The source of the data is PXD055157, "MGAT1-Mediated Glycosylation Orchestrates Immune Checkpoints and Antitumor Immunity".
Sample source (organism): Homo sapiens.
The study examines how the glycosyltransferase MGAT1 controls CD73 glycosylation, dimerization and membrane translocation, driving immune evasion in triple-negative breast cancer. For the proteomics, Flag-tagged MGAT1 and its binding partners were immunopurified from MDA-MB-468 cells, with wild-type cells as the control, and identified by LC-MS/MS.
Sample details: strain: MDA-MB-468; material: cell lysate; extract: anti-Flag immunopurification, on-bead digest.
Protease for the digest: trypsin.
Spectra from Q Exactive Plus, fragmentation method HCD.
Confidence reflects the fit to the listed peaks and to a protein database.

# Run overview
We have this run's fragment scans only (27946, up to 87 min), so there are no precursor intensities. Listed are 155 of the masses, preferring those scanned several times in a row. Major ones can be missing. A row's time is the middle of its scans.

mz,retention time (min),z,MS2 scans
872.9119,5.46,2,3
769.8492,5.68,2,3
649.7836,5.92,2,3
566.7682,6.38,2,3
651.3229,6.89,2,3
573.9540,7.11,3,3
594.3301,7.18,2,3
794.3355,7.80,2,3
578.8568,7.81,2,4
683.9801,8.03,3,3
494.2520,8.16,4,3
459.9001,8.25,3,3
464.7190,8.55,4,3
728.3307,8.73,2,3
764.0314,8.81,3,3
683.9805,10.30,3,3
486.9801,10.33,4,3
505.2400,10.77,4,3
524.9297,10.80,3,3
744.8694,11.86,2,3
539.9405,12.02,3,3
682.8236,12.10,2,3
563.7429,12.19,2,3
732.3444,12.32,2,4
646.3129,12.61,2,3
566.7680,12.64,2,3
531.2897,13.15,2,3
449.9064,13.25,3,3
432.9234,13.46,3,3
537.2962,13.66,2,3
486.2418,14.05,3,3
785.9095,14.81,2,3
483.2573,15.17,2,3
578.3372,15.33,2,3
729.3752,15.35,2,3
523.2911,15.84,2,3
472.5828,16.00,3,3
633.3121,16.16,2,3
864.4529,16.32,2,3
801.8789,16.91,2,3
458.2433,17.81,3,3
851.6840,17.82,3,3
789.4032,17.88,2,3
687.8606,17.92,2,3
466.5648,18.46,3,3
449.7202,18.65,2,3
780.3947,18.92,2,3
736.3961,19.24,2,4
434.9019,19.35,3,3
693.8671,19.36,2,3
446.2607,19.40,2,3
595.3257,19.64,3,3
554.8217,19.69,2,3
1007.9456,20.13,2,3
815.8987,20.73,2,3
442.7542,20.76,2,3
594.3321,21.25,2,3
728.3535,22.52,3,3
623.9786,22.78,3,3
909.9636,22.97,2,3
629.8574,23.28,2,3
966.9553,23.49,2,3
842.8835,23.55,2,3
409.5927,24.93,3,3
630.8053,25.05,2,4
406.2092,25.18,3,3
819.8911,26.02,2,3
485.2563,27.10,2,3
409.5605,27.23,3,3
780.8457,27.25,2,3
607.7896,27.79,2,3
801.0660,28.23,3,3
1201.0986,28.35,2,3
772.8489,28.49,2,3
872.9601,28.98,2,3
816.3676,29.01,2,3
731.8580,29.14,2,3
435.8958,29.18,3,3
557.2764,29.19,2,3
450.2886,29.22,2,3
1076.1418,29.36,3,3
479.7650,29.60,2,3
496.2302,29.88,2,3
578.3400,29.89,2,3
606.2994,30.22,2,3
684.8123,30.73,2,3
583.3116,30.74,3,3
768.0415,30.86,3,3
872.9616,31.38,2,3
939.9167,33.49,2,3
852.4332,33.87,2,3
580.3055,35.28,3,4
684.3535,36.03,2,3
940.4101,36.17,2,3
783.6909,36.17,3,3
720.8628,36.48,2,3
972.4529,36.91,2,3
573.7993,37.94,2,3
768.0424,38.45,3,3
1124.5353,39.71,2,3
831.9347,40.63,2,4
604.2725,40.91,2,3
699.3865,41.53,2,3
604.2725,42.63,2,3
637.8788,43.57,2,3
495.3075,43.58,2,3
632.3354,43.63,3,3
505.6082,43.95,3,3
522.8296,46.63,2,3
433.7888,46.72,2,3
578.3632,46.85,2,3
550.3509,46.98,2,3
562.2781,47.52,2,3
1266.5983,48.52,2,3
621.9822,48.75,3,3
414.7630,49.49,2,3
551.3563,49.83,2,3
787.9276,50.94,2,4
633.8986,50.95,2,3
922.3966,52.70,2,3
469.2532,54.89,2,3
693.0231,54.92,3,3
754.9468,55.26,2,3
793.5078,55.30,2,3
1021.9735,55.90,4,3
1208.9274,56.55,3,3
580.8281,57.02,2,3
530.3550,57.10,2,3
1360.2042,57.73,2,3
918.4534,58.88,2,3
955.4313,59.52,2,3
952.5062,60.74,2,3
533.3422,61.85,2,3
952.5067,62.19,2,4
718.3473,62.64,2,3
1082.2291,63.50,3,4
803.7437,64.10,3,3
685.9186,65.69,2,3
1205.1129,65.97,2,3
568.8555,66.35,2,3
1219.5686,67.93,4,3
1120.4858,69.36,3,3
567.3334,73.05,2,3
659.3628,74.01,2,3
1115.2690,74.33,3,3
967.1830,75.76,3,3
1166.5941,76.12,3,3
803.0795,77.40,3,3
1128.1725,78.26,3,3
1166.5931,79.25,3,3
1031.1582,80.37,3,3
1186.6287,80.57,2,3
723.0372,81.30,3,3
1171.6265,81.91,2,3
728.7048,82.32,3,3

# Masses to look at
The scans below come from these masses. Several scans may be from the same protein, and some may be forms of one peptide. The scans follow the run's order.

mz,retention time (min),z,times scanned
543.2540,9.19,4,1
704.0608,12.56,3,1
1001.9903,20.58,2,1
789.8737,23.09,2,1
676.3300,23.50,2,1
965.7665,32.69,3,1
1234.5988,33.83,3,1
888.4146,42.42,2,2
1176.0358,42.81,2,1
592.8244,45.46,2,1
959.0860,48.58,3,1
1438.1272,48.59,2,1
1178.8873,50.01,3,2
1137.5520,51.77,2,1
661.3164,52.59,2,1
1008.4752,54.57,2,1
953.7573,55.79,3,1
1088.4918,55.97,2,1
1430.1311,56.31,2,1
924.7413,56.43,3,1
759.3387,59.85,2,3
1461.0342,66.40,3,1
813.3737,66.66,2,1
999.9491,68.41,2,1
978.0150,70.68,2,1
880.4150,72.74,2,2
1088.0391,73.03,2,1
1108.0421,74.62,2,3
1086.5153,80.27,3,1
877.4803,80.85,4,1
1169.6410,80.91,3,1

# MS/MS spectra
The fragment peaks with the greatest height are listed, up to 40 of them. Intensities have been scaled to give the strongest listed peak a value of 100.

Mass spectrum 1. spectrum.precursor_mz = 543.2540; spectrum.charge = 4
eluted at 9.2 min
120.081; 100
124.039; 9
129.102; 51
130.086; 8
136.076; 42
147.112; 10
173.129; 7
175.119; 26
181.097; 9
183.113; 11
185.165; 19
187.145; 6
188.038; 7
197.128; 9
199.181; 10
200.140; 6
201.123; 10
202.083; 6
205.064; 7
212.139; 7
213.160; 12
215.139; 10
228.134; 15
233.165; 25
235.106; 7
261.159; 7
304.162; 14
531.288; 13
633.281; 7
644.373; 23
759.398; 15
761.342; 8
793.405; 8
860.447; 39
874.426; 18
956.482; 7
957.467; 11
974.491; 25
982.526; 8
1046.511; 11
Assignment: unidentified

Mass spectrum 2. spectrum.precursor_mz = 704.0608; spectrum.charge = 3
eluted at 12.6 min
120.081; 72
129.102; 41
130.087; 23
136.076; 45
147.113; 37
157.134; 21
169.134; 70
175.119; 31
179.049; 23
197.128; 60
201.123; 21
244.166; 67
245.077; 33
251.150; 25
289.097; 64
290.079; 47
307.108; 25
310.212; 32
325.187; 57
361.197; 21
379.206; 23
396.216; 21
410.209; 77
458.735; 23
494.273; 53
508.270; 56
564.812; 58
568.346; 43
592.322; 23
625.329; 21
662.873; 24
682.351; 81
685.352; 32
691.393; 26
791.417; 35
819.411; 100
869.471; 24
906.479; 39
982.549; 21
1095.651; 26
Assignment: RVAPEEHPVLLTEAPLNPK (secure)
Source protein: Actin, cytoplasmic 1 (ACTB, P60709) (or a close relative)
Fragment annotation:
b7: 819.41
b6: 682.35
b7 2+: 410.21
int. PV-CO: 169.13
y2: 244.17
int. PV: 197.13
b10 2+: 564.81
int. PLN: 325.19
b9 2+: 508.27
y5: 568.35
y1-H2O: 129.10
y1: 147.11
a7: 791.42
int. PVL: 310.21
y10: 1095.65
y8: 869.47
b12-H2O 2+: 662.87
b8 2+: 458.74
y1-NH3: 130.09
y9: 982.55

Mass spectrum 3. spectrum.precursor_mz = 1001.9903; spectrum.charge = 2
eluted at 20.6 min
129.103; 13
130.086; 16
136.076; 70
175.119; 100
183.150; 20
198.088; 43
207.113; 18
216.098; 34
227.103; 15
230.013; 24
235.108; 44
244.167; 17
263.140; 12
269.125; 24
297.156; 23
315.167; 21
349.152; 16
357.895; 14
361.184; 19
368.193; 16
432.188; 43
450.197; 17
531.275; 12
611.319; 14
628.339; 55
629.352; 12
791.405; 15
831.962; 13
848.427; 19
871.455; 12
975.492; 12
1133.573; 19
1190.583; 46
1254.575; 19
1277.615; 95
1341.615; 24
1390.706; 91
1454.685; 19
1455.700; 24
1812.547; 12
Assignment: YANTVLSGGTTM(+15.99)YPGIADR (probable)
Source protein: Actin, cytoplasmic 1 (ACTB, P60709) (or a close relative)
Fragment annotation:
y1: 175.12
y13-CH4SO: 1277.62
y14-CH4SO: 1390.71
Imm-Y: 136.08
y6: 628.34
y12-CH4SO: 1190.58
b2: 235.11
b4-H2O: 432.19
int. NT-H2O: 198.09
int. NT: 216.10
y14 iso1: 1455.70
y13: 1341.62
int. NTV-H2O: 297.16
int. NTV: 315.17
y3: 361.18
y14: 1454.69
y12: 1254.58
a2: 207.11
b4: 450.20
b3: 349.15
y7: 791.41
y6-NH3: 611.32
y9-CH4SO: 975.49

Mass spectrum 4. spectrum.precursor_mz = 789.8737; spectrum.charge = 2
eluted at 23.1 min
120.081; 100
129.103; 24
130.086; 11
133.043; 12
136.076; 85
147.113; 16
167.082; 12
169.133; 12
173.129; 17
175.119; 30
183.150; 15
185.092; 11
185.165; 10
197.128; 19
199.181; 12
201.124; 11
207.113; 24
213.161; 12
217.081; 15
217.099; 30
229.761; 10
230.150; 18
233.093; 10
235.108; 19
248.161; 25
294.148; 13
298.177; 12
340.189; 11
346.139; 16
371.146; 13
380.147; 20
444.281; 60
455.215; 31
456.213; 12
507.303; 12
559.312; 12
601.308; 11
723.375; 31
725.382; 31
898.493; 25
Assignment: FSEMDAPLEDPVTK (probable)
Source protein: V-type proton ATPase 116 kDa subunit a 4 (ATP6V0A4, Q9HBG4)
Fragment annotation:
Imm-F: 120.08
y4: 444.28
int. PLED: 455.22
b2-H2O: 217.10
y8: 898.49
y2: 248.16
y1-H2O: 129.10
a2: 207.11
int. PV: 197.13
b2: 235.11
y2-H2O: 230.15
int. VT-CO: 173.13
y1: 147.11
b3-H2O: 346.14
int. SE: 217.08
int. PV-CO: 169.13
y5: 559.31
int. PVT: 298.18
y1-NH3: 130.09
int. VT: 201.12
int. PLE: 340.19

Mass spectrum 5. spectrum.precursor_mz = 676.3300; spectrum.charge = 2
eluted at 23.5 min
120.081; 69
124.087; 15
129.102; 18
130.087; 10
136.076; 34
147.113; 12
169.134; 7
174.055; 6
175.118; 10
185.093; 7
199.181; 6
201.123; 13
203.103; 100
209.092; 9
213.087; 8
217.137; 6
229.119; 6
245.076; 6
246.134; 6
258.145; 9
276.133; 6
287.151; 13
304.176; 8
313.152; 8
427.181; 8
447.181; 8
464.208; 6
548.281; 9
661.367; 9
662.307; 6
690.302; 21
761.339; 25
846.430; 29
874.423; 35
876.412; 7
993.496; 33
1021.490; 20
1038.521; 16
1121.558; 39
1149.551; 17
Assignment: FRC(+57.02)PEAIFQPS (uncertain); alternatively FRC(+57.02)PEALFQPS (uncertain)
Source protein: Actin, cytoplasmic 1 (ACTB, P60709) (or a close relative)
Fragment annotation, taking the likeliest candidate:
y2: 203.10
Imm-F: 120.08
a9: 1121.56
b7: 874.42
a8: 993.50
a7: 846.43
b6: 761.34
b5: 690.30
b8: 1021.49
b9: 1149.55
b2-NH3: 287.15
y3-H2O: 313.15
b3-NH3: 447.18
b2: 304.18
y2-H2O: 185.09
a5: 662.31
b3: 464.21
int. FQ: 276.13

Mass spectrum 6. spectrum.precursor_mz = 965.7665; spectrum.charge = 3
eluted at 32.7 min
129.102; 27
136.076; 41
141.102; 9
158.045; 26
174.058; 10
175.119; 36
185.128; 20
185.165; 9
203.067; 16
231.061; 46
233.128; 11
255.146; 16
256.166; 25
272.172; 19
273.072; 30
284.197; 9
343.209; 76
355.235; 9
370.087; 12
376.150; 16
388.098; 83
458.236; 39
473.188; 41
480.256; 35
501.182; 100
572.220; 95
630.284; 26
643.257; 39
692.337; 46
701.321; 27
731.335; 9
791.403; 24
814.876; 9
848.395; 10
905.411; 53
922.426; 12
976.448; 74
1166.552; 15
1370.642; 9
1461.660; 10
Assignment: (+42.01)-TDNELSALVVDNGSGMC(+57.02)KAGFGGDDAPR (uncertain)
Source protein: Beta-actin-like protein 2 (ACTBL2, Q562R1), if the peptide is right
Fragment annotation:
y3: 343.21
y4: 458.24
y1: 175.12
y6: 630.28
y2: 272.17
y2-NH3: 255.15
b13: 1370.64

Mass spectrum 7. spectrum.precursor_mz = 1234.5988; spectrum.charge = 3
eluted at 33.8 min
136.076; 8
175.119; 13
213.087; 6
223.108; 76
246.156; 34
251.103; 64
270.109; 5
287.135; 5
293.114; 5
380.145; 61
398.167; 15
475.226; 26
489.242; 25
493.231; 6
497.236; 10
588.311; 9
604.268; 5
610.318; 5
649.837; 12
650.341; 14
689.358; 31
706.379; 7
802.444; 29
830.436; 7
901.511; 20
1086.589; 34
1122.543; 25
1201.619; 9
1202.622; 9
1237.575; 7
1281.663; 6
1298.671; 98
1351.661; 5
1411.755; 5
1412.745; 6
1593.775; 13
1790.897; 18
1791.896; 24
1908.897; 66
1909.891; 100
Assignment: LDFENEMATAASSSSLEKSYELPDGQVITIGNER (probable)
Source protein: Actin, alpha cardiac muscle 1 (ACTC1, P68032) (or a close relative)
Fragment annotation:
y12: 1298.67
int. SYE: 380.15
y10: 1086.59
y6: 689.36
y7: 802.44
y4: 475.23
y16 iso1: 1791.90
y8: 901.51
y16: 1790.90
int. PDGQ: 398.17
y12 2+ iso1: 650.34
y1: 175.12
y12 2+: 649.84
int. PDGQV: 497.24
y5: 588.31
y11 iso1: 1202.62
y11: 1201.62
Imm-Y: 136.08
y13 2+: 706.38
int. SYEL: 493.23
y2-NH3: 287.14
int. PDG: 270.11
int. PDGQVI: 610.32
y13: 1411.76

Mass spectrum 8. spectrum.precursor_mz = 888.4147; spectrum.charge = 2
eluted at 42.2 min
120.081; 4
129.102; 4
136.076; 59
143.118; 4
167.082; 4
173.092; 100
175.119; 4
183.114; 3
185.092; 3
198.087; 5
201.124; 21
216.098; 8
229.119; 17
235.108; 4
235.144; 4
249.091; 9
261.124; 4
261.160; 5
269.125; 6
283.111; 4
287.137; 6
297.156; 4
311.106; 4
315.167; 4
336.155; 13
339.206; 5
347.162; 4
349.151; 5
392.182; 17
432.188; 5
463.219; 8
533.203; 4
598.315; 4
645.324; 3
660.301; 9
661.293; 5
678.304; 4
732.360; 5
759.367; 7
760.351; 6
Assignment: DLYANTVLSGGTTM(+15.99)YPG (probable)
Source protein: Actin, cytoplasmic 1 (ACTB, P60709) (or a close relative)
Fragment annotation:
y2: 173.09
Imm-Y: 136.08
a2: 201.12
b2: 229.12
b3: 392.18
y3: 336.16
b6-H2O: 660.30
int. TM(+15.99): 249.09
int. NT: 216.10
b4: 463.22
b7-H2O: 759.37
b7-NH3: 760.35
int. ANT-H2O: 269.13
int. ANT: 287.14
int. NT-H2O: 198.09
int. YAN: 349.15
int. M(+15.99)Y-CO: 283.11
int. YA: 235.11
int. M(+15.99)Y: 311.11
b6: 678.30
int. NTV: 315.17
int. YP: 261.12
int. NTV-H2O: 297.16

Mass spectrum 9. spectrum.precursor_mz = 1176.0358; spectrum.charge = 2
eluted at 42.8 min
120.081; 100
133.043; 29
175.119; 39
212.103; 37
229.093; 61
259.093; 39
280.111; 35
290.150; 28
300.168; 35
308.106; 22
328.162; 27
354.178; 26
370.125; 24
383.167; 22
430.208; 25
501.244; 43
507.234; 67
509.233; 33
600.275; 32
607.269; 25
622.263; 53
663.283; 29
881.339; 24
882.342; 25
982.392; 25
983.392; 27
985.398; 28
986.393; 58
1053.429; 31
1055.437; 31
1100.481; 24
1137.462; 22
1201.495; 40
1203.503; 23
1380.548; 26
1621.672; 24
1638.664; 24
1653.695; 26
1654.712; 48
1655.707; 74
Assignment: GGNVFAALIQDQSEEEEEEEK (probable)
Source protein: ATP-binding cassette sub-family F member 1 (ABCF1, Q8NE71)
Fragment annotation:
Imm-F: 120.08
b3: 229.09
a4: 300.17
b7-NH3: 600.28
y5: 663.28
int. FAA: 290.15
b4: 328.16
y13: 1621.67

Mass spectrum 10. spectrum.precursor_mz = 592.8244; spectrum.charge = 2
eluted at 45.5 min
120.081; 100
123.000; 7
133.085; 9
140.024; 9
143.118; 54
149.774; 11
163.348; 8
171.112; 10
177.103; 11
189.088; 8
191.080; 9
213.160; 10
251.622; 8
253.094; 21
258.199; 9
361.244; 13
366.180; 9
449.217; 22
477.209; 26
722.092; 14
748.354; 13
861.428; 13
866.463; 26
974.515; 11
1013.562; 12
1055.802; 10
Assignment: LPIQAQSQGSR (favoured)
Source protein: Beta/gamma crystallin domain-containing protein 1 (CRYBG1, Q9Y4K1), if the peptide is right
Fragment annotation:
b8: 866.46
y8: 861.43
y9: 974.52

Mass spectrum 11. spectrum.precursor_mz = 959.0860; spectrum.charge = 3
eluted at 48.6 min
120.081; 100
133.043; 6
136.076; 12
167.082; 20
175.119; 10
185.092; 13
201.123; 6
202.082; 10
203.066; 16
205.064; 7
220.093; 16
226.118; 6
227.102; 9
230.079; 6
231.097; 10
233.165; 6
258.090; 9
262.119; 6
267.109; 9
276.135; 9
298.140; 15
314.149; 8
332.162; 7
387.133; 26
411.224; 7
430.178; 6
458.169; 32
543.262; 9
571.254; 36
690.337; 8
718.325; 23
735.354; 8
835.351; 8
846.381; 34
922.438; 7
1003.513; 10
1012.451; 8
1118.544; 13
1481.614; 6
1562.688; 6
Assignment: C(+57.02)PEALFQPSFLGM(+15.99)ESC(+57.02)GIHETTFNS (probable)
Source protein: Actin, cytoplasmic 1 (ACTB, P60709) (or a close relative)
Fragment annotation:
Imm-F: 120.08
b5: 571.25
b7: 846.38
b4: 458.17
b3: 387.13
b6: 718.33
int. PS-H2O: 167.08
y2: 220.09
y2-NH3: 203.07
int. PEA: 298.14
int. PS: 185.09
int. ET: 231.10
y2-H2O: 202.08
b2: 258.09
int. FQ: 276.14
int. HE: 267.11
a5: 543.26
int. PE: 227.10
b9-H2O: 1012.45
y7: 835.35
int. PSF-H2O: 314.15
int. GM(+15.99): 205.06
int. PEAL: 411.22
int. PSF: 332.16
int. FN: 262.12
int. QP: 226.12
a1: 133.04
a4: 430.18

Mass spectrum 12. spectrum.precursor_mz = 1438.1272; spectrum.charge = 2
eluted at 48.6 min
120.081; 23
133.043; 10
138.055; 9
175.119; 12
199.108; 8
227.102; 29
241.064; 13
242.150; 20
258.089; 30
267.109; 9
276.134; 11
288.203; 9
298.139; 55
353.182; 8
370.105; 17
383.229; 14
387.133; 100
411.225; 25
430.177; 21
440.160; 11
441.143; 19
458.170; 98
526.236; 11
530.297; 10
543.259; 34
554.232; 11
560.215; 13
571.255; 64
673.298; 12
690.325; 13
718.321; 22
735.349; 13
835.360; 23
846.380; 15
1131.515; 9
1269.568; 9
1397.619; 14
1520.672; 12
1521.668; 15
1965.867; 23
The same neutral mass as scan 11, at another charge and at about the same time. Shared peaks include that scan's b2, b3, b4, b5, b6, b7 and y7.
Assignment: C(+57.02)PEALFQPSFLGM(+15.99)ESC(+57.02)GIHETTFNS (probable)
Source protein: Actin, cytoplasmic 1 (ACTB, P60709) (or a close relative)
Fragment annotation:
b3: 387.13
b4: 458.17
b5: 571.26
int. PEA: 298.14
a5: 543.26
b2: 258.09
int. PE: 227.10
int. PEAL: 411.23
y7: 835.36
y18-CH4SO: 1965.87
Imm-F: 120.08
b6: 718.32
a4: 430.18
b7: 846.38
a6: 690.33
b4-H2O: 440.16
int. FQ: 276.13
a1: 133.04
int. HE: 267.11
int. PE-CO: 199.11

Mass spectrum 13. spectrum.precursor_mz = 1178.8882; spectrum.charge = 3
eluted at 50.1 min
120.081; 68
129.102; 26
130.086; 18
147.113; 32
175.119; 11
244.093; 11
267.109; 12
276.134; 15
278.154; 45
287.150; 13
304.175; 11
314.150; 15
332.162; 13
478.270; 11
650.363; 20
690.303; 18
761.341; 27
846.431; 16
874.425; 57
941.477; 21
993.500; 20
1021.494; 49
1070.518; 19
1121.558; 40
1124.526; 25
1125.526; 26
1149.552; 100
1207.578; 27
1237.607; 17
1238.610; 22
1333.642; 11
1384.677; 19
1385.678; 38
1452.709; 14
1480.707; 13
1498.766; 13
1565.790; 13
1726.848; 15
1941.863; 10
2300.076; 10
Assignment: FRC(+57.02)PEALFQPSFLGMESC(+57.02)GIHETTFNSIMK (secure)
Source protein: Actin, cytoplasmic 1 (ACTB, P60709) (or a close relative)
Fragment annotation:
b9: 1149.55
Imm-F: 120.08
b7: 874.43
b8: 1021.49
y2: 278.15
a9: 1121.56
y1: 147.11
y10: 1207.58
b6: 761.34
y1-H2O: 129.10
y8: 941.48
a8: 993.50
y9: 1070.52
y1-NH3: 130.09
b5: 690.30
a7: 846.43
int. FQ: 276.13
int. PSF-H2O: 314.15
a12: 1452.71
int. PSF: 332.16
b12: 1480.71
b2-NH3: 287.15
int. HE: 267.11
b11: 1333.64
b2: 304.18
y4: 478.27
y17: 1941.86
Probable co-eluting peptide: SVNESLNNLFITEEDYQALR [z=2] - y1 175.12, y5 650.36, y9 1124.53, y10 1237.61, y11 1384.68

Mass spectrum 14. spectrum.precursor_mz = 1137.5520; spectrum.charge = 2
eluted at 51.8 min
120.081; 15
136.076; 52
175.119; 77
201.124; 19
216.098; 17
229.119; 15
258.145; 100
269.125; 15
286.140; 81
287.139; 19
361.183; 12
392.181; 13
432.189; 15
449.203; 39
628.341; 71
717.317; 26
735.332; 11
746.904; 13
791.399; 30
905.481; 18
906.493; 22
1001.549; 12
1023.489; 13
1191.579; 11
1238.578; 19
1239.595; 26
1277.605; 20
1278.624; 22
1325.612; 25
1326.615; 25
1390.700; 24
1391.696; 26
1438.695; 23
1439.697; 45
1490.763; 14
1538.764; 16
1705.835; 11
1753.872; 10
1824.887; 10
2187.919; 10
Assignment: (+57.02)-DLYANTVLSGGSTM(+15.99)YPGIADR (outside chance)
Source protein: Beta-actin-like protein 2 (ACTBL2, Q562R1), if the peptide is right
Fragment annotation:
a2: 258.15
b2: 286.14
y1: 175.12
y6: 628.34
Imm-Y: 136.08
b3: 449.20
y7: 791.40
b6-H2O: 717.32
int. TV: 201.12
int. NT: 216.10
y3: 361.18
b6: 735.33

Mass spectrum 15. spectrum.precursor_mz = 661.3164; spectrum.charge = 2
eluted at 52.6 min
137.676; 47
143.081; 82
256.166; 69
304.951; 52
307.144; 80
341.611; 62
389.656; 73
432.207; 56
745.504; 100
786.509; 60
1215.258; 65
Assignment: AALVVDNGSGMC(+57.02)K (uncertain)
Source protein: Actin, cytoplasmic 1 (ACTB, P60709), if the peptide is right
Fragment annotation:
b2: 143.08
y2: 307.14
b3: 256.17

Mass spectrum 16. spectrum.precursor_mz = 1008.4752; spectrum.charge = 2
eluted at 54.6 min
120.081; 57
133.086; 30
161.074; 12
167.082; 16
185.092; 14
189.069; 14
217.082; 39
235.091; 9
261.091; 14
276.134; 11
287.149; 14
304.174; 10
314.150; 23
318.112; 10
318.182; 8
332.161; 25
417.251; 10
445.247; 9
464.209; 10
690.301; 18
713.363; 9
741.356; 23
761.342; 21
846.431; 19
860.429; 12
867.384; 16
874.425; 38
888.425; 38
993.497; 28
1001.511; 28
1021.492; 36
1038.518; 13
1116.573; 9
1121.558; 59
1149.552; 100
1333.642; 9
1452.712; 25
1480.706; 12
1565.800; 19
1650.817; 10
Against scan 13, the neutral mass is about 1518.71 Da lighter. Recurring here: that scan's b2, b5, b6, b7, b8, b9, b11 and b12.
Assignment: FRC(+57.02)PEALFQPSFLGMES (secure)
Source protein: Actin, cytoplasmic 1 (ACTB, P60709) (or a close relative)
Fragment annotation:
b9: 1149.55
a9: 1121.56
Imm-F: 120.08
y2-H2O: 217.08
b7: 874.43
b8: 1021.49
a8: 993.50
int. PSF: 332.16
a12: 1452.71
int. PSF-H2O: 314.15
b6: 761.34
a7: 846.43
b5: 690.30
int. PS-H2O: 167.08
y8: 867.38
int. ME: 261.09
int. PS: 185.09
int. GM: 189.07
b2-NH3: 287.15
int. GM-CO: 161.07
b12: 1480.71
int. FQ: 276.13
b3: 464.21
b2: 304.17
int. GME: 318.11
b14: 1650.82
b11: 1333.64
y2: 235.09
int. PSFL: 445.25
int. FLG: 318.18

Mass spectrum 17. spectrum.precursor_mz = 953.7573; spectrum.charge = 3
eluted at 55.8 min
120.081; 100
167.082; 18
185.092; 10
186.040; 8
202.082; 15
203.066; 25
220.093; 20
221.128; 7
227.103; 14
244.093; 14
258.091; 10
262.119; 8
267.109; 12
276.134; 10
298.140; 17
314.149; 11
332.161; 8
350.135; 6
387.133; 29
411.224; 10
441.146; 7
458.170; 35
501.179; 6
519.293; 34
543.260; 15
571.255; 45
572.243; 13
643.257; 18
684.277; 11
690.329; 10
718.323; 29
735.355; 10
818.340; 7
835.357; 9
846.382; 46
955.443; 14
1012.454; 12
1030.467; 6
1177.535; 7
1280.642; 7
Against scan 11, this peptide measures about 15.99 Da lighter. The peaks in common include scan 11's b2, b3, b4, b5, b6, b7, y2 and y7.
Assignment: C(+57.02)PEALFQPSFLGMESC(+57.02)GIHETTFNS (probable)
Source protein: Actin, cytoplasmic 1 (ACTB, P60709) (or a close relative)
Fragment annotation:
Imm-F: 120.08
b7: 846.38
b5: 571.26
b4: 458.17
b6: 718.32
b3: 387.13
y2-NH3: 203.07
y2: 220.09
int. PS-H2O: 167.08
int. PEA: 298.14
a5: 543.26
y2-H2O: 202.08
int. PE: 227.10
int. HE: 267.11
b9-H2O: 1012.45
int. PSF-H2O: 314.15
int. PEAL: 411.22
b2: 258.09
int. FQ: 276.13
int. PS: 185.09
a6: 690.33
y7: 835.36
int. FN: 262.12
int. PSF: 332.16
b10: 1177.54
y7-NH3: 818.34
y3-NH3: 350.14
b9: 1030.47

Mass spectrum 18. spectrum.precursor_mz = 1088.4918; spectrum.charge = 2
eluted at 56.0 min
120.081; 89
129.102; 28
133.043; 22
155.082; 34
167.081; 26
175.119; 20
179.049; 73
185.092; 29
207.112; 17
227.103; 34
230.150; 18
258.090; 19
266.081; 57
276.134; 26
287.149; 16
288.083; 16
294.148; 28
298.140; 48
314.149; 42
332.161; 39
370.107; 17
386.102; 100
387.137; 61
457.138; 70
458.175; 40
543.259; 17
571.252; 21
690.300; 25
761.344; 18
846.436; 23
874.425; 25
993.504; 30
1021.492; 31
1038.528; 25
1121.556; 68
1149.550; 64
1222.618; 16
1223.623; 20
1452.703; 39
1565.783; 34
Relative to scan 16, this peptide measures about 160.03 Da heavier. The peaks in common include that scan's b5, b6, b7, b8 and b9.
Assignment: FRC(+57.02)PEALFQPSFLGMESC(+57.02) (probable)
Source protein: Actin, cytoplasmic 1 (ACTB, P60709) (or a close relative)
Fragment annotation:
Imm-F: 120.08
y1: 179.05
a9: 1121.56
b9: 1149.55
y2: 266.08
int. PEA: 298.14
int. PSF-H2O: 314.15
int. PSF: 332.16
b8: 1021.49
a8: 993.50
b7: 874.43
b5: 690.30
Imm-C(cam): 133.04
b6: 761.34
b2-NH3: 287.15

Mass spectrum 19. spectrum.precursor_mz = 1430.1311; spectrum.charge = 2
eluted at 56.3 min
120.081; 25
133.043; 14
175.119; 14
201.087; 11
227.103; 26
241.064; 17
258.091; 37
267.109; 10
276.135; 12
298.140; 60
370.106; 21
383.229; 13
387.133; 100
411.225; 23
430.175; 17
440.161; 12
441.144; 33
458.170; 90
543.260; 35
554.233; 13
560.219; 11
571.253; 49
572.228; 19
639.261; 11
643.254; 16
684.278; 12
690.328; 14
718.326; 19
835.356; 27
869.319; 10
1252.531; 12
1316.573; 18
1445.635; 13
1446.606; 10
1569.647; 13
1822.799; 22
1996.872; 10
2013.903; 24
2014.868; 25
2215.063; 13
The same neutral mass as scan 17, in a different charge state. Recurring here: that scan's b2, b3, b4, b5, b6 and y7.
Assignment: C(+57.02)PEALFQPSFLGMESC(+57.02)GIHETTFNS (probable)
Source protein: Actin, cytoplasmic 1 (ACTB, P60709) (or a close relative)
Fragment annotation:
b3: 387.13
b4: 458.17
int. PEA: 298.14
b5: 571.25
b2: 258.09
a5: 543.26
y7: 835.36
int. PE: 227.10
Imm-F: 120.08
int. PEAL: 411.23
b6: 718.33
a4: 430.18
a1: 133.04
a6: 690.33
y14: 1569.65
b4-H2O: 440.16
y11: 1252.53
int. FQ: 276.14
int. EA: 201.09
y18-NH3: 1996.87
int. HE: 267.11

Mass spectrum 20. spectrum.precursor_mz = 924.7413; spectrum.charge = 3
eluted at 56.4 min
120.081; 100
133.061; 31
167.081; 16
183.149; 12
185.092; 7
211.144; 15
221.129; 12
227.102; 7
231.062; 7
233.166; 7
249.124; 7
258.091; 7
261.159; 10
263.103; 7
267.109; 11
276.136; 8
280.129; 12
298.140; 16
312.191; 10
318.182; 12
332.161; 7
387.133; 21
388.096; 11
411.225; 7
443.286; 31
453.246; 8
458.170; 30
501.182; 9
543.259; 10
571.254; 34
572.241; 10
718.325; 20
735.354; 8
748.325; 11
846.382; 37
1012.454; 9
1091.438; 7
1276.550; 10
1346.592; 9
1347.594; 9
Compared with scan 19, this peptide measures about 87.05 Da lighter. The peaks in common include scan 19's b2, b3, b4, b5 and b6. Moved by the same mass: that scan's y7 to 748.33 (y6 here).
Assignment: C(+57.02)PEALFQPSFLGMESC(+57.02)GIHETTFN (probable)
Source protein: Actin, cytoplasmic 1 (ACTB, P60709) (or a close relative)
Fragment annotation:
Imm-F: 120.08
b7: 846.38
b5: 571.25
y1: 133.06
b4: 458.17
b3: 387.13
b6: 718.33
int. PEA: 298.14
int. PS-H2O: 167.08
y2: 280.13
int. TF-CO: 221.13
int. FLG: 318.18
int. HE: 267.11
y6: 748.33
a5: 543.26
int. LF: 261.16
b9-H2O: 1012.45
int. FQ: 276.14
y2-NH3: 263.10
int. TF: 249.12
int. LF-CO: 233.17
int. PE: 227.10
int. PS: 185.09
b2: 258.09
int. PEAL: 411.23
int. PSF: 332.16

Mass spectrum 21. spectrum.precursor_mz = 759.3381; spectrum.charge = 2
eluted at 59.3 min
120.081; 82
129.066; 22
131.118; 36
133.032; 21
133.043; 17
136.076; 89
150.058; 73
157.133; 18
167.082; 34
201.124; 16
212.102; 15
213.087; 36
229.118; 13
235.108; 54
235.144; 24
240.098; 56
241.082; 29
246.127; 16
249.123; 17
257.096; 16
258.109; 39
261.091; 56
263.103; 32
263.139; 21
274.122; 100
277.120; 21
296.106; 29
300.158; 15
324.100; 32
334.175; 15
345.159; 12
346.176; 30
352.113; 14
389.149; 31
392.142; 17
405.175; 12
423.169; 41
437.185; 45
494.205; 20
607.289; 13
Assignment: LC(+57.02)YVALDFEQEM (favoured)
Source protein: Actin, cytoplasmic 1 (ACTB, P60709) (or a close relative), if the peptide is right
Fragment annotation:
b2: 274.12
Imm-Y: 136.08
Imm-F: 120.08
y1: 150.06
y2-H2O: 261.09
b3: 437.19
int. C(+57.02)YV: 423.17
y3-H2O: 389.15
int. C(+57.02)YVA: 494.21
Imm-C(cam): 133.04
a2: 246.13
int. ALD: 300.16
int. YVA: 334.18
b5: 607.29
int. FEQ: 405.18

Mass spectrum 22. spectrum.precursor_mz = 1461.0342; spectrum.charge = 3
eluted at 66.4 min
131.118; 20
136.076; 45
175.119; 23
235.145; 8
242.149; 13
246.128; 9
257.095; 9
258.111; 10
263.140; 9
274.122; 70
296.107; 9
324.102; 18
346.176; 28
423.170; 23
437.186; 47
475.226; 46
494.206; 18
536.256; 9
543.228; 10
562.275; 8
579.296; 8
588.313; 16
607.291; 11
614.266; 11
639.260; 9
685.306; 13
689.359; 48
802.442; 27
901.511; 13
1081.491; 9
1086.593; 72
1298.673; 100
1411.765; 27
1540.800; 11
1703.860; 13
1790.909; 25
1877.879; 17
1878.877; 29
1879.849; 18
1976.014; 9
Assignment: LC(+57.02)YVALDFENEM(+15.99)ATAASSSSLEK(+57.02)SYELPDGQVITIGNER (outside chance)
Source protein: Actin, alpha cardiac muscle 1 (ACTC1, P68032) (or a close relative), if the peptide is right
Fragment annotation:
y12: 1298.67
y10: 1086.59
b2: 274.12
y6: 689.36
b3: 437.19
y4: 475.23
Imm-Y: 136.08
y34-H2O 2+: 1878.88
y7: 802.44
y13: 1411.77
y16: 1790.91
y1: 175.12
int. C(+57.02)YV: 423.17
int. C(+57.02)Y: 324.10
int. C(+57.02)YVA: 494.21
y5: 588.31
y15: 1703.86
y8: 901.51
b5: 607.29
y14: 1540.80
b4: 536.26
int. YV: 263.14
int. C(+57.02)Y-CO: 296.11
y17: 1976.01
a2: 246.13
a5: 579.30
int. YV-CO: 235.15

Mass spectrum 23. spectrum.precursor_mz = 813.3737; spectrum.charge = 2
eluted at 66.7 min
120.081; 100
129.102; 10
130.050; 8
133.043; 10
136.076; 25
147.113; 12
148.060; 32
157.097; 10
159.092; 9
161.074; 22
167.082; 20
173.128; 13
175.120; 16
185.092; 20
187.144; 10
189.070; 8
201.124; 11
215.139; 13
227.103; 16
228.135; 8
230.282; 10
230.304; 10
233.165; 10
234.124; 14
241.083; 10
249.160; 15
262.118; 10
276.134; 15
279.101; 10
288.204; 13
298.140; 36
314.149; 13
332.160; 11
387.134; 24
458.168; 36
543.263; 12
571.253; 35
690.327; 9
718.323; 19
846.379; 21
Relative to scan 20, this peptide measures about 1146.47 Da lighter. Shared peaks include scan 20's b3, b4, b5, b6 and b7.
Assignment: C(+57.02)PEALFQPSFLGME (secure)
Source protein: Actin, cytoplasmic 1 (ACTB, P60709) (or a close relative)
Fragment annotation:
Imm-F: 120.08
b4: 458.17
int. PEA: 298.14
b5: 571.25
y1: 148.06
b3: 387.13
int. GM-CO: 161.07
b7: 846.38
int. PS: 185.09
int. PS-H2O: 167.08
b6: 718.32
int. PE: 227.10
int. FQ: 276.13
int. PSF-H2O: 314.15
int. PSF: 332.16
y2: 279.10
a1: 133.04
int. PS-CO: 157.10
a6: 690.33
int. GM: 189.07
y1-H2O: 130.05

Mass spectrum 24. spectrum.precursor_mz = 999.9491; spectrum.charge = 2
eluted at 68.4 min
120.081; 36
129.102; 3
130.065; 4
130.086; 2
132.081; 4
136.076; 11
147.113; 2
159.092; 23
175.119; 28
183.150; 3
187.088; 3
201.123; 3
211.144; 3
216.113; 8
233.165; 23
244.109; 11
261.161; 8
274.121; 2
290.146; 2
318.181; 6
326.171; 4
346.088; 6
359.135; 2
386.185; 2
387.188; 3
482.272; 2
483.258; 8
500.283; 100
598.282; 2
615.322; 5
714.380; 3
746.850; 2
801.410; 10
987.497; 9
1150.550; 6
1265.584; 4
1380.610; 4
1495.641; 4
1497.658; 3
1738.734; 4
Assignment: FLGWDDDYWSVDPLDR (secure)
Source protein: Gelsolin (GSN, P06396)
Fragment annotation:
y4: 500.28
Imm-F: 120.08
y1: 175.12
Imm-W: 159.09
a2: 233.17
int. GW: 244.11
Imm-Y: 136.08
y7: 801.41
y8: 987.50
y4-NH3: 483.26
b2: 261.16
int. GW-CO: 216.11
b3: 318.18
int. DDD: 346.09
y9: 1150.55
y12: 1495.64
y11: 1380.61
int. DPL: 326.17
y14: 1738.73
y10: 1265.58
int. PL: 211.14
int. PL-CO: 183.15
y6: 714.38
y2: 290.15
int. GWD: 359.14
y4-H2O: 482.27
int. WS: 274.12
y5-NH3: 598.28

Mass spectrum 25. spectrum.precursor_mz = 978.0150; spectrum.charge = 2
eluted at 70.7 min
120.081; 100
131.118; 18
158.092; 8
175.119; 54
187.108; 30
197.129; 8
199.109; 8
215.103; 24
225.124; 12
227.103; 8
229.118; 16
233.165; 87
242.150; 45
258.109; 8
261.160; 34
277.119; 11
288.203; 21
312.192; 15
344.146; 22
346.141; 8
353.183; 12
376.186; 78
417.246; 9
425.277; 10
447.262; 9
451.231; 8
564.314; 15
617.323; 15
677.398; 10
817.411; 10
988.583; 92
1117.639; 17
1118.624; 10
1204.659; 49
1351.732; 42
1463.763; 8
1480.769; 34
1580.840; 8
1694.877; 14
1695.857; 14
Assignment: FIDVEFSEPTIILFER (secure)
Source protein: Beta/gamma crystallin domain-containing protein 1 (CRYBG1, Q9Y4K1)
Fragment annotation:
Imm-F: 120.08
y8: 988.58
a2: 233.17
b3: 376.19
y1: 175.12
y10: 1204.66
y11: 1351.73
b2: 261.16
y12: 1480.77
int. DV-CO: 187.11
int. DV: 215.10
int. DVE: 344.15
int. ID: 229.12
y4: 564.31
int. PTI: 312.19
y14: 1694.88
int. EF: 277.12
y5: 677.40
int. PTII: 425.28
y1-NH3: 158.09
int. EP: 227.10
y3: 451.23
int. PT: 199.11

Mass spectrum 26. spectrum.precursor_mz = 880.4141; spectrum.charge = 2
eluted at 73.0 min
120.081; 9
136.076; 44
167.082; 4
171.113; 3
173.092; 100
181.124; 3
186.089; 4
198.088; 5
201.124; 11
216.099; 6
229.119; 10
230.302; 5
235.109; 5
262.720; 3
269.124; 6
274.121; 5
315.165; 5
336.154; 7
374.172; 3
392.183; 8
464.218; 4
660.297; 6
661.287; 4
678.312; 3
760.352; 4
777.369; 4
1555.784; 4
Relative to scan 8, the neutral mass is about 16.00 Da lighter. The peaks in common include scan 8's b2, b3, b6, y2 and y3.
Assignment: DLYANTVLSGGTTMYPG (probable)
Source protein: Actin, cytoplasmic 1 (ACTB, P60709) (or a close relative)
Fragment annotation:
y2: 173.09
Imm-Y: 136.08
a2: 201.12
b2: 229.12
b3: 392.18
y3: 336.15
b6-H2O: 660.30
int. NT: 216.10
int. YA: 235.11
int. NT-H2O: 198.09
int. NTV: 315.17
b7-NH3: 760.35
int. AN: 186.09
b7: 777.37
b6-NH3: 661.29
b6: 678.31
b3-H2O: 374.17

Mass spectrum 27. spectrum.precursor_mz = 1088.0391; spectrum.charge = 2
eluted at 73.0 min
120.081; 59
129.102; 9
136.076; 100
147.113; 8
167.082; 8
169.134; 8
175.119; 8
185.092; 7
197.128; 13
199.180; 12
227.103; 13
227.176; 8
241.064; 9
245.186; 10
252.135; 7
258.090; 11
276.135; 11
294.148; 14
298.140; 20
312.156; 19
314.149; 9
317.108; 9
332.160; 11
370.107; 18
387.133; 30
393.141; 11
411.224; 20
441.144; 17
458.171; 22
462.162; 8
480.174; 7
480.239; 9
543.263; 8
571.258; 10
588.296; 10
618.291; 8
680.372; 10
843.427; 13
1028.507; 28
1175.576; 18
Assignment: VPVDPATYGQFYGGDSYIIL (probable)
Source protein: Gelsolin (GSN, P06396)
Fragment annotation:
Imm-Y: 136.08
Imm-F: 120.08
b10: 1028.51
b4: 411.22
int. PVD: 312.16
b11: 1175.58
b2: 197.13
b8: 843.43
int. QF: 276.14
int. YGGD: 393.14
b7: 680.37
y2: 245.19
int. GGDS: 317.11
int. PATYGQ: 618.29
a2: 169.13
y2-H2O: 227.18

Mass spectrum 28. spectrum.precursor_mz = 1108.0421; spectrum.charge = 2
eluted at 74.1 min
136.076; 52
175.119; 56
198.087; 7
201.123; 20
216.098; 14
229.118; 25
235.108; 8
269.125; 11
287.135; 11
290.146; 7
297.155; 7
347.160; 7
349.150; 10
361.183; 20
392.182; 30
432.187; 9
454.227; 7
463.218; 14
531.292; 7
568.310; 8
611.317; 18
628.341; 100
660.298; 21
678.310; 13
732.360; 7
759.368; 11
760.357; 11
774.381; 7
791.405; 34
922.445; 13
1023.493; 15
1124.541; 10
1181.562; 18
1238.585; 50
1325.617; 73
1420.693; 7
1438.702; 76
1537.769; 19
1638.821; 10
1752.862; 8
Against scan 26, this peptide measures about 455.26 Da heavier. Recurring here: that scan's b2, b3 and b6. Moved by the same mass: that scan's y2 to 628.34 (y6 here), y3 to 791.41 (y7 here).
Assignment: DLYANTVLSGGTTMYPGIADR (secure)
Source protein: Actin, cytoplasmic 1 (ACTB, P60709) (or a close relative)
Fragment annotation:
y6: 628.34
y14: 1438.70
y13: 1325.62
y1: 175.12
Imm-Y: 136.08
y12: 1238.59
y7: 791.41
b3: 392.18
b2: 229.12
b6-H2O: 660.30
y3: 361.18
a2: 201.12
y15: 1537.77
y6-NH3: 611.32
y11: 1181.56
y9: 1023.49
b4: 463.22
int. NT: 216.10
y8: 922.45
b6: 678.31
int. ANT: 287.14
int. ANT-H2O: 269.13
b7-H2O: 759.37
b7-NH3: 760.36
y10: 1124.54
y16: 1638.82
int. YAN: 349.15
int. YA: 235.11
y17: 1752.86
y5: 531.29
y14-H2O: 1420.69
int. NT-H2O: 198.09
y2: 290.15
int. PGIAD: 454.23
y7-NH3: 774.38

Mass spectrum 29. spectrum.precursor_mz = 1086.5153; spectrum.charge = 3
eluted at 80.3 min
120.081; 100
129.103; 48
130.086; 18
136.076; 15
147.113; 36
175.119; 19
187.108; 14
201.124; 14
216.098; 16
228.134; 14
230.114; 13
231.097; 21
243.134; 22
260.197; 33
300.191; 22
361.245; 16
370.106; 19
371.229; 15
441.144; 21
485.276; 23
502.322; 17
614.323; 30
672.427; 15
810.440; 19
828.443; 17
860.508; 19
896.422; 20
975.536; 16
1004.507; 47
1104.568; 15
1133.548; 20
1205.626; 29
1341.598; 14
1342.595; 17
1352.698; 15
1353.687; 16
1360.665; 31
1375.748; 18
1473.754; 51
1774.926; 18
Assignment: KTQDFFETETNLADDFFTEDTSGLLELK with an M+3 precursor (uncertain); alternatively KTQDFFETETN(+0.98)LADDFFTEDTSGLLELK with an M+2 precursor (outside chance)
Source protein: V-type proton ATPase 116 kDa subunit a 4 (ATP6V0A4, Q9HBG4)
Fragment annotation, taking the likeliest candidate:
Imm-F: 120.08
y1-H2O: 129.10
y1: 147.11
y2: 260.20
y11: 1205.63
b7: 896.42
y8: 860.51
y1-NH3: 130.09
y4: 502.32
b11 iso1: 1342.60
y9: 975.54
y12: 1352.70
y3-H2O: 371.23
y6: 672.43
y10: 1104.57
b11: 1341.60

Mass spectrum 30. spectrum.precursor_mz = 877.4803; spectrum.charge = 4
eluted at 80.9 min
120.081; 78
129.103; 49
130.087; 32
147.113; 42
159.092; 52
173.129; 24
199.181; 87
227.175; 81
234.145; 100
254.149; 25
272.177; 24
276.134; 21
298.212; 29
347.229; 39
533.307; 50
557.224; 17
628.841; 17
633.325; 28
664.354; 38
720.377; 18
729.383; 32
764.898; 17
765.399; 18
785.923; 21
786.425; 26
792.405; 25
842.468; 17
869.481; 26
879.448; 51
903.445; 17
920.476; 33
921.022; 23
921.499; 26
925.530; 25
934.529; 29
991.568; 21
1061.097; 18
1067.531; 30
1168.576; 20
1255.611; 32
Assignment: IIAPPERKYSVWIGGSILASLSTFQQMWISK (probable)
Source protein: Actin, cytoplasmic 1 (ACTB, P60709) (or a close relative)
Fragment annotation:
y2: 234.15
a2: 199.18
b2: 227.18
Imm-F: 120.08
Imm-W: 159.09
y4: 533.31
y1-H2O: 129.10
y1: 147.11
y3: 347.23
y5: 664.35
y10: 1255.61
y1-NH3: 130.09
y8: 1067.53
b3: 298.21
b17 2+: 934.53
y6: 792.41
int. FQ: 276.13
y9: 1168.58
b20-H2O 2+: 1061.10
y7-NH3: 903.45

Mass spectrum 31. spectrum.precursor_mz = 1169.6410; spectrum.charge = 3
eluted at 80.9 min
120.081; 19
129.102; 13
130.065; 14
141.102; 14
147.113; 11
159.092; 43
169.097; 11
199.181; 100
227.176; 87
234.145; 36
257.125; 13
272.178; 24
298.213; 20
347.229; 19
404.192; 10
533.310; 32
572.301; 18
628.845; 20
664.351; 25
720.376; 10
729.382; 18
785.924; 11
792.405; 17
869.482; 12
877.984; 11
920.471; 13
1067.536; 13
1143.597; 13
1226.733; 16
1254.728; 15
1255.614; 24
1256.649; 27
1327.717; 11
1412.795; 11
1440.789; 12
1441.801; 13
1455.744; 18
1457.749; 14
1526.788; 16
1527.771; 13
Same neutral mass as scan 30, at another charge and at about the same time. The peaks in common include that scan's y1, y2, y3, y4, y5, y6, y8 and y10.
Assignment: IIAPPERKYSVWIGGSILASLSTFQQMWISK (secure)
Source protein: Actin, cytoplasmic 1 (ACTB, P60709) (or a close relative)
Fragment annotation:
a2: 199.18
b2: 227.18
Imm-W: 159.09
y2: 234.15
y4: 533.31
y5: 664.35
y10: 1255.61
b3: 298.21
y3: 347.23
Imm-F: 120.08
y12: 1455.74
y6: 792.41
a11: 1226.73
b11: 1254.73
int. AP-CO: 141.10
y1-H2O: 129.10
y7: 920.47
int. QQ: 257.13
y8: 1067.54
b12 iso1: 1441.80
b12: 1440.79
int. AP: 169.10
y1: 147.11
b16 2+: 877.98
int. FQQ: 404.19

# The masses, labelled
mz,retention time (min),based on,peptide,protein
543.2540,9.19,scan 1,unlabelled,-
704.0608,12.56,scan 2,RVAPEEHPVLLTEAPLNPK,ACTB (or a close relative)
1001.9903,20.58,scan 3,YANTVLSGGTTM(+15.99)YPGIADR,ACTB (or a close relative)
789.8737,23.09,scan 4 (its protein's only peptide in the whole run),FSEMDAPLEDPVTK,ATP6V0A4 (rests on one peptide)
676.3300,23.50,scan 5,FRC(+57.02)PEAIFQPS (I or L uncertain),ACTB (or a close relative)
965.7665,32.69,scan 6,(+42.01)-TDNELSALVVDNGSGMC(+57.02)KAGFGGDDAPR (uncertain),"ACTBL2, if the peptide is right"
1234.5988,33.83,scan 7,LDFENEMATAASSSSLEKSYELPDGQVITIGNER,ACTC1 (or a close relative)
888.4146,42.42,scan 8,DLYANTVLSGGTTM(+15.99)YPG,ACTB (or a close relative)
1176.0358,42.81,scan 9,GGNVFAALIQDQSEEEEEEEK,ABCF1
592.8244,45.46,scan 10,LPIQAQSQGSR (uncertain),"CRYBG1, if the peptide is right"
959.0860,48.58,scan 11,C(+57.02)PEALFQPSFLGM(+15.99)ESC(+57.02)GIHETTFNS,ACTB (or a close relative)
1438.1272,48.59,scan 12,C(+57.02)PEALFQPSFLGM(+15.99)ESC(+57.02)GIHETTFNS,ACTB (or a close relative)
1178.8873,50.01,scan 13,FRC(+57.02)PEALFQPSFLGMESC(+57.02)GIHETTFNSIMK,ACTB (or a close relative)
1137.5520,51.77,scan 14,(+57.02)-DLYANTVLSGGSTM(+15.99)YPGIADR (only a guess),"ACTBL2, if the peptide is right"
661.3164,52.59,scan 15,AALVVDNGSGMC(+57.02)K (uncertain),"ACTB, if the peptide is right"
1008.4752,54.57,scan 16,FRC(+57.02)PEALFQPSFLGMES,ACTB (or a close relative)
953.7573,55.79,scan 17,C(+57.02)PEALFQPSFLGMESC(+57.02)GIHETTFNS,ACTB (or a close relative)
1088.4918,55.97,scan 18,FRC(+57.02)PEALFQPSFLGMESC(+57.02),ACTB (or a close relative)
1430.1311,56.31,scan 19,C(+57.02)PEALFQPSFLGMESC(+57.02)GIHETTFNS,ACTB (or a close relative)
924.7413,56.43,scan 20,C(+57.02)PEALFQPSFLGMESC(+57.02)GIHETTFN,ACTB (or a close relative)
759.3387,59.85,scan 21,LC(+57.02)YVALDFEQEM (uncertain),"ACTB (or a close relative), if the peptide is right"
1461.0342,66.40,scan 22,LC(+57.02)YVALDFENEM(+15.99)ATAASSSSLEK(+57.02)SYELPDGQVITIGNER (only a guess),"ACTC1 (or a close relative), if the peptide is right"
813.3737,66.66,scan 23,C(+57.02)PEALFQPSFLGME,ACTB (or a close relative)
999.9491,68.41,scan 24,FLGWDDDYWSVDPLDR,GSN
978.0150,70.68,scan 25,FIDVEFSEPTIILFER,CRYBG1
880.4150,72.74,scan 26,DLYANTVLSGGTTMYPG,ACTB (or a close relative)
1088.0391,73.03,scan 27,VPVDPATYGQFYGGDSYIIL,GSN
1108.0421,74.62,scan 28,DLYANTVLSGGTTMYPGIADR,ACTB (or a close relative)
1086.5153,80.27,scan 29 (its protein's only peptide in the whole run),KTQDFFETETNLADDFFTEDTSGLLELK with an M+3 precursor (uncertain),ATP6V0A4 (rests on one peptide)
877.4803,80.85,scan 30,IIAPPERKYSVWIGGSILASLSTFQQMWISK,ACTB (or a close relative)
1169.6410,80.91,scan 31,IIAPPERKYSVWIGGSILASLSTFQQMWISK,ACTB (or a close relative)

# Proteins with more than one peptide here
- Scans 2, 3, 5, 8, 11, 12, 13, 16, 17, 18, 19, 20, 23, 26, 28, 30 and 31: 12 peptides of Actin, cytoplasmic 1 (ACTB, P60709). These scans cover residues 95-113, 255-284, 292-312 and 329-359 of its 375 residues. Each could also come from a close relative. Scans 15 and 21 may belong here too.
- Scans 4 and 29: 2 peptides of V-type proton ATPase 116 kDa subunit a 4 (ATP6V0A4, Q9HBG4). These scans cover residues 133-160 and 201-214 of its 840 residues.
- Scans 24 and 27: 2 peptides of Gelsolin (GSN, P06396). These scans cover residues 458-477 and 760-775 of its 782 residues.